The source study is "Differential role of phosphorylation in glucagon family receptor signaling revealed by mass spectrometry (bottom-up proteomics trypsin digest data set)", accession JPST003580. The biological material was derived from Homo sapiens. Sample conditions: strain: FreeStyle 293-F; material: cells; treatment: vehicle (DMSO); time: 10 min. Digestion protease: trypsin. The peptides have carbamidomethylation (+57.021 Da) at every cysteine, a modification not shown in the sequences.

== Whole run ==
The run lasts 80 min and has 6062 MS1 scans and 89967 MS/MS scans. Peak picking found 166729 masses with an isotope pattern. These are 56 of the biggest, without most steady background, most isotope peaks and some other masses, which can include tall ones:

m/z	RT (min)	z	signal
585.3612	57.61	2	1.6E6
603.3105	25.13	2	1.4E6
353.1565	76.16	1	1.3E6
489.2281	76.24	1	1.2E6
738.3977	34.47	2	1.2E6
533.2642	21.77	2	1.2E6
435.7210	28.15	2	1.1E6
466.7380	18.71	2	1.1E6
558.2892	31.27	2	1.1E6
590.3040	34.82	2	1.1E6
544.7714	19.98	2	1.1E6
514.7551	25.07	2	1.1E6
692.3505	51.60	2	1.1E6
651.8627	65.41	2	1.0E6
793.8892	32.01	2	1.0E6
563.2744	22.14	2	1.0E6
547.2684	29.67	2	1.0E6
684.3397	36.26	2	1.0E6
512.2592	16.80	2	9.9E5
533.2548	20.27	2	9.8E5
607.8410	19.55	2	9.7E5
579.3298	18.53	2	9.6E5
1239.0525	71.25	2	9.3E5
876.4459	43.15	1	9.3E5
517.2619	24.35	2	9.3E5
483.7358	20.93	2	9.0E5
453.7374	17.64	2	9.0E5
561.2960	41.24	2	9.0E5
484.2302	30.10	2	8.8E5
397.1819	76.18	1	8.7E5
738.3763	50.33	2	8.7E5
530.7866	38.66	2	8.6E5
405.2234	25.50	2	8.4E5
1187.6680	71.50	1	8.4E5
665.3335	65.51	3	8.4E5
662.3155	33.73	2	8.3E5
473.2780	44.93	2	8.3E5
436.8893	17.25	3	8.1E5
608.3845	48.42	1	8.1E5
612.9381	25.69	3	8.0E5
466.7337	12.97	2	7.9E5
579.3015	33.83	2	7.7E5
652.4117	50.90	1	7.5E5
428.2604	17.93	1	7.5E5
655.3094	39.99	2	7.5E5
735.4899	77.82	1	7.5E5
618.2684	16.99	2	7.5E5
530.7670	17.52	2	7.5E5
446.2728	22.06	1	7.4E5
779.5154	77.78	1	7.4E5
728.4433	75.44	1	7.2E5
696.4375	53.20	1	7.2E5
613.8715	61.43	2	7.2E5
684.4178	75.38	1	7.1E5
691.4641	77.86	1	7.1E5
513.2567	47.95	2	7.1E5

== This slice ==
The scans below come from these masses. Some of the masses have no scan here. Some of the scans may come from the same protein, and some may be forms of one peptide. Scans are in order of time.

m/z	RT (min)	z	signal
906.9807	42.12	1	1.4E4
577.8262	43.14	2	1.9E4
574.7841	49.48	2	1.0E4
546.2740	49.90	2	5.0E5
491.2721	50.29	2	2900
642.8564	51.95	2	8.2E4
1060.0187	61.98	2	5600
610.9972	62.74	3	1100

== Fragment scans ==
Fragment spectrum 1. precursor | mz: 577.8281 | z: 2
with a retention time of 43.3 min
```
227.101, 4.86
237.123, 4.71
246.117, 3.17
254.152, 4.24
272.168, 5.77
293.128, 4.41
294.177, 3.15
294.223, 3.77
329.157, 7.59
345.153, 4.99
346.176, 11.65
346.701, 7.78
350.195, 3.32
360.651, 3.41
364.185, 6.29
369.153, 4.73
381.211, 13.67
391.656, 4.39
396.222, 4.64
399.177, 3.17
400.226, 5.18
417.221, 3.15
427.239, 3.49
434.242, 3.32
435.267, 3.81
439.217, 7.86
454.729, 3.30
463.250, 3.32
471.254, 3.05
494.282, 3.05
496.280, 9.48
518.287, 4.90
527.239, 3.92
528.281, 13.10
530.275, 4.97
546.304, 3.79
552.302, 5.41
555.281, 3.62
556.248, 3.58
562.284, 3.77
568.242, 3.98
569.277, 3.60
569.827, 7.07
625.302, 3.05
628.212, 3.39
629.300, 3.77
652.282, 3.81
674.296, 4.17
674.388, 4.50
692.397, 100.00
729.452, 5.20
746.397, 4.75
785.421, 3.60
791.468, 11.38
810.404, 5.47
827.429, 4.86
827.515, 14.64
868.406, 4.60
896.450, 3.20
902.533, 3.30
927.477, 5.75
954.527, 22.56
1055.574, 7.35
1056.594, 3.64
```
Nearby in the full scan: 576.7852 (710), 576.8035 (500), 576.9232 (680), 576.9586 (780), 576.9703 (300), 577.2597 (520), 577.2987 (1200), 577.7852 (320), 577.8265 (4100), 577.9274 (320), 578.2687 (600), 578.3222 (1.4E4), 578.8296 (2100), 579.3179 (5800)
Interpreted peaks:
- 294.177: y2 +FK
- 496.280: y4 +TT
- 692.397: y6 +PV
- 346.701: y6^2
- 791.468: y7 +V
- 954.527: y8 +Y
- 1055.574: y9 +T
- 364.185: b3 +VTY
- 463.250: b4 +V
- 674.388: y6-18
- 346.176: b3-18
Candidates, best first:
* VTYVPVTTFK - confident, 99%

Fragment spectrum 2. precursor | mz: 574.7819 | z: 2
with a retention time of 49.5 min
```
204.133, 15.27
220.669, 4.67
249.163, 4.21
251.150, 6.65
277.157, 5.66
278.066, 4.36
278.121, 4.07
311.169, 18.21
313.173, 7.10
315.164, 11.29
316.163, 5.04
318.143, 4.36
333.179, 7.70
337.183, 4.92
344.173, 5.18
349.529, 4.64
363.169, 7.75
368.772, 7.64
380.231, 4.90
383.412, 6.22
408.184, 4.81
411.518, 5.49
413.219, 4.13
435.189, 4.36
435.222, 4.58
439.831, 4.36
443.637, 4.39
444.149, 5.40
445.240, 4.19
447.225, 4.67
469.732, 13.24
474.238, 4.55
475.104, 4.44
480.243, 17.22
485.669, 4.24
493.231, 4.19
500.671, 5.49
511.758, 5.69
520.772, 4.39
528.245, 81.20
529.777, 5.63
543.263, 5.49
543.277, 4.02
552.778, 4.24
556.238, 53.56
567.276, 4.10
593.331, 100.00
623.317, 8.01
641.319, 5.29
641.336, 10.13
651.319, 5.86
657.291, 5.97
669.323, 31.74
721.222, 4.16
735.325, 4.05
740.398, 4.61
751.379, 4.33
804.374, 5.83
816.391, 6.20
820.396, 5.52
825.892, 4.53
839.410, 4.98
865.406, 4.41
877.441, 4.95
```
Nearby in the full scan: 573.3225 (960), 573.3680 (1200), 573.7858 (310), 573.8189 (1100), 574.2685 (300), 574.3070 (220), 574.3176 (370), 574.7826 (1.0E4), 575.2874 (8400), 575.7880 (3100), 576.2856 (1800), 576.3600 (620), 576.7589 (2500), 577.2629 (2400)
Interpreted peaks: no assignments
Candidates, best first: unassigned

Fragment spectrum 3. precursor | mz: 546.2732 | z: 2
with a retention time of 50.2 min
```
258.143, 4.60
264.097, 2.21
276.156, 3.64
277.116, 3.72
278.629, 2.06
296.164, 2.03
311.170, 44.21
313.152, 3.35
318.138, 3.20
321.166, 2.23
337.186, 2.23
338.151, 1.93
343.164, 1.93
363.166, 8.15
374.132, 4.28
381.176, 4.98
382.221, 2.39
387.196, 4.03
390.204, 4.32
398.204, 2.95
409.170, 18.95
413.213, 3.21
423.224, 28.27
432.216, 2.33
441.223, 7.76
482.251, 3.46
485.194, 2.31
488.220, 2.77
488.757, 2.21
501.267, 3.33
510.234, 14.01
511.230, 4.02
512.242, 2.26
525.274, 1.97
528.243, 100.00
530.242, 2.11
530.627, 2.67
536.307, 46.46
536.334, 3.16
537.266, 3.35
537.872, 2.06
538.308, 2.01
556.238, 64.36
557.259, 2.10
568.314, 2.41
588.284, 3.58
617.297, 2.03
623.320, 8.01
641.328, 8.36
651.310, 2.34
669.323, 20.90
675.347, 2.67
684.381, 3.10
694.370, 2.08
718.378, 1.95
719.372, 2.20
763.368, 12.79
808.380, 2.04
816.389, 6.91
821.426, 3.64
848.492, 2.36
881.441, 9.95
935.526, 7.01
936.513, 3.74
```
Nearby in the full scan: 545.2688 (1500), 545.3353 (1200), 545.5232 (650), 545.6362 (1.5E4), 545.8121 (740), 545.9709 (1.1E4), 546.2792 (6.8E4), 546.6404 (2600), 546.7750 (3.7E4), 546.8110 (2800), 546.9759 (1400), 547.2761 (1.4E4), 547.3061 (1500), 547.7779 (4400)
Interpreted peaks:
- 276.156: y2 +EK
- 423.224: y3 +F
- 536.307: y4 +L
- 556.238: b5
- 669.323: b6 +L
- 816.389: b7 +F
- 258.143: y2-18
- 651.310: b6-18
- 528.243: a5
- 641.328: a6
- 537.266: precursor-18^2
- 390.204: internal LFE
Candidates, best first:
* SPEQNLFEK - likely, 70%
* none of these - unlikely, 30%

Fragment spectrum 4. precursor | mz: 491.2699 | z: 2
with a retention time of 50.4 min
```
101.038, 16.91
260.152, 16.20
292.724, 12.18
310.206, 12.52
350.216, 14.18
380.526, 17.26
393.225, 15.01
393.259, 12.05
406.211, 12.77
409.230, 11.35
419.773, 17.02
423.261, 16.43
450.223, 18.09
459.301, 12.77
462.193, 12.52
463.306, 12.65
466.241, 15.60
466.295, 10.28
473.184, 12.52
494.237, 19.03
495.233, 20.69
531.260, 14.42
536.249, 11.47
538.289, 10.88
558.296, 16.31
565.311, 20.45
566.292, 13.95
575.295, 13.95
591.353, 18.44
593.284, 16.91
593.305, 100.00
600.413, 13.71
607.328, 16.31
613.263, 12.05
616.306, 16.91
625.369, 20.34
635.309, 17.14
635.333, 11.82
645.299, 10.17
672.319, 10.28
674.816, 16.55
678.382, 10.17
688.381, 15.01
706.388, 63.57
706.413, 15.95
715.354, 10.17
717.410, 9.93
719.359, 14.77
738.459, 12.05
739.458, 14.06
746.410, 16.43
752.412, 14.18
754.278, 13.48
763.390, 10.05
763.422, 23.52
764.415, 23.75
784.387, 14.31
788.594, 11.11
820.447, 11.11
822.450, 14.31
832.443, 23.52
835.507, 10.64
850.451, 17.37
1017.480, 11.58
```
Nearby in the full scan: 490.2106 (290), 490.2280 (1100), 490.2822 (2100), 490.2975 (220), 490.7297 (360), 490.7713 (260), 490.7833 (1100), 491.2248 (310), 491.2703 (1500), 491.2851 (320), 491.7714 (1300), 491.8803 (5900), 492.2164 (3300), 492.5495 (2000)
Interpreted peaks:
- 625.369: y6
- 738.459: y7 +L
- 494.237: b5
- 593.305: b6 +V
- 706.388: b7 +I
- 763.422: b8 +G
- 850.451: b9 +S
- 575.295: b6-18
- 688.381: b7-18
- 832.443: b9-18
- 466.241: a5
- 565.311: a6
- 822.450: a9
- 463.306: internal LHVI
Candidates, best first:
* DGALHVIGSL - confident, 99%

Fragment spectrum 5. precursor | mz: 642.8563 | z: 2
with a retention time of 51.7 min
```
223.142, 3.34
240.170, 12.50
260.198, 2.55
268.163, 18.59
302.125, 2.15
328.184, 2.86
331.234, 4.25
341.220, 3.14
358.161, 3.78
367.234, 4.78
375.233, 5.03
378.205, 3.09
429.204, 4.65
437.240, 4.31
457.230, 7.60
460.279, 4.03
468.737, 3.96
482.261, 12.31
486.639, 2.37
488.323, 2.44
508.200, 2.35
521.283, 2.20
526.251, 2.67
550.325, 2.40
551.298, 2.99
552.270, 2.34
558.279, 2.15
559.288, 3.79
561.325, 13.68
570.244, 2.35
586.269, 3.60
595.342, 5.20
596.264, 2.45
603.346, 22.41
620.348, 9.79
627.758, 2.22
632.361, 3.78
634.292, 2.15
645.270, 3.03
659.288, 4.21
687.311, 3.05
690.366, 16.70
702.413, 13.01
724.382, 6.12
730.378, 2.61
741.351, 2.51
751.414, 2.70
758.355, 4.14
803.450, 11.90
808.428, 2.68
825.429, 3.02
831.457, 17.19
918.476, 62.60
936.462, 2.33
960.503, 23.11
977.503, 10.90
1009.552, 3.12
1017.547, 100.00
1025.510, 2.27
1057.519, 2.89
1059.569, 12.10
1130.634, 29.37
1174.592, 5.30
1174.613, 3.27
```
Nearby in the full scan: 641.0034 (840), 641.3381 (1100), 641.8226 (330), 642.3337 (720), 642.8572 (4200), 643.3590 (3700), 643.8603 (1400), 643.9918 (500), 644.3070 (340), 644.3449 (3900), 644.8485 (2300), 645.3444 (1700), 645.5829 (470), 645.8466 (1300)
Interpreted peaks: no assignments
Candidates, best first: unidentified

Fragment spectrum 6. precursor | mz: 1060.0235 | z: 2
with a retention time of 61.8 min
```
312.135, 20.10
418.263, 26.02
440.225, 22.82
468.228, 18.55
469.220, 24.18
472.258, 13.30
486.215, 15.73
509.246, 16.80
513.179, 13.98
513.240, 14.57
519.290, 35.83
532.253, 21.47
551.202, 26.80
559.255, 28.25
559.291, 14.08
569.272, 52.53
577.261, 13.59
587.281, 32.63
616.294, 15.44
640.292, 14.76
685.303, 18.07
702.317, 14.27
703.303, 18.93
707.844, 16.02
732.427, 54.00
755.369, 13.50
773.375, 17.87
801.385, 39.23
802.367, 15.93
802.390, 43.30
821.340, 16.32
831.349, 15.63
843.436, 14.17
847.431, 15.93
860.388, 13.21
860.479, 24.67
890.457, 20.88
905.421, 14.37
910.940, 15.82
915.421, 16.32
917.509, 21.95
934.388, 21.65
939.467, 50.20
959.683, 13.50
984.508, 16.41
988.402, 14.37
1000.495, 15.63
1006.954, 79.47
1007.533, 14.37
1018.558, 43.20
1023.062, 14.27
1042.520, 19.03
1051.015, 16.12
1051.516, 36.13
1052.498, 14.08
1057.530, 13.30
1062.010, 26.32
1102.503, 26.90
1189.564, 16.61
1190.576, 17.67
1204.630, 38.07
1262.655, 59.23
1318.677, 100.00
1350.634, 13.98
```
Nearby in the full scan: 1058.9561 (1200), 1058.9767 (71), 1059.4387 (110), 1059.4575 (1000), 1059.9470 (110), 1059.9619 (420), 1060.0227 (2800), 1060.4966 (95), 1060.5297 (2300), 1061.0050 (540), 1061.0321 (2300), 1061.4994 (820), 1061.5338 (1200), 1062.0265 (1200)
Interpreted peaks:
- 418.263: y4
- 732.427: y8
- 860.479: y9 +Q
- 917.509: y10 +G
- 1018.558: y11 +T
- 1204.630: y12 +W
- 1318.677: y14 +GG
- 587.281: b5
- 702.317: b6 +D
- 801.385: b7 +V
- 915.421: b9 +GG
- 468.228: b4-18
- 569.272: b5-18
- 559.291: a5
- 1051.015: precursor-18^2
- 1051.516: precursor-17^2
Candidates, best first:
* EIGWTDVGGWTGQGGSILGTK - probable, 90%

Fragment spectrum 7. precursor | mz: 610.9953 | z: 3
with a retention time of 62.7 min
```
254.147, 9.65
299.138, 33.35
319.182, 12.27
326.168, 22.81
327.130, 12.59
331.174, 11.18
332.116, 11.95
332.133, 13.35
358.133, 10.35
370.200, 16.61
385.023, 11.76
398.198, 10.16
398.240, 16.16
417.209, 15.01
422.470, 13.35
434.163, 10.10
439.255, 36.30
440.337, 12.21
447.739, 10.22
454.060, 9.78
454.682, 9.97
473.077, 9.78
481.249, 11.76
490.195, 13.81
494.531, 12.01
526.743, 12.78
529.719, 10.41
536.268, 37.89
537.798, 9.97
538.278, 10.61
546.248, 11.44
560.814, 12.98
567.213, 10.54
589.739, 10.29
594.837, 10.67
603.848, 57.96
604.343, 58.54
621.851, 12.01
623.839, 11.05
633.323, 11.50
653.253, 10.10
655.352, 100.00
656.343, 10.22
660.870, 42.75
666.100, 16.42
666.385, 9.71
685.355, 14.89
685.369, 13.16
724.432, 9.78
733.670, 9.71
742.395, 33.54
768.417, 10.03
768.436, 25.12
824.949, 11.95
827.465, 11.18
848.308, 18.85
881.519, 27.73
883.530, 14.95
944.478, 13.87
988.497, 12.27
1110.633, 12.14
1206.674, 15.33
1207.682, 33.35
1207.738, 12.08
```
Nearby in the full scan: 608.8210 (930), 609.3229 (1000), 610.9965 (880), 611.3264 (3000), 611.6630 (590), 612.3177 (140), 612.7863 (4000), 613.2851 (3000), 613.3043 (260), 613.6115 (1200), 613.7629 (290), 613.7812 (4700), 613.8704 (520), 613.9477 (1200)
Interpreted peaks:
- 655.352: y5
- 768.436: y6 +L
- 881.519: y7 +L
- 1206.674: y10 +PDL
- 603.848: y10^2
- 660.870: y11^2 +N
- 742.395: y12^2 +Y
- 594.837: y10-18^2
- 326.168: internal PDL
- 327.130: internal NPD
- 439.255: internal PDLL
- 490.195: internal YNPD
Candidates, best first:
* ALYYNPDLLLHTLER - probable, 90%

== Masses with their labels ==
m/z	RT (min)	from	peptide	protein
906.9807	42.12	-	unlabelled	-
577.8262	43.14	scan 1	VTYVPVTTFK	RPL31
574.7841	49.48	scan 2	unlabelled	-
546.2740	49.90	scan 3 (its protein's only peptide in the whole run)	SPEQNLFEK (uncertain)	PANX2, if the peptide is right (rests on one peptide)
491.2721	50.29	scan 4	DGALHVIGSL	IPO8
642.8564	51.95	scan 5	unlabelled	-
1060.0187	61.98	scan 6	EIGWTDVGGWTGQGGSILGTK	PFKP
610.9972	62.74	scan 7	ALYYNPDLLLHTLER	IPO8

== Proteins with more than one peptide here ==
- Scans 4 and 7: 2 peptides of Importin-8 (IPO8, O15397). These scans cover residues 431-440 and 789-803 of its 1037 residues.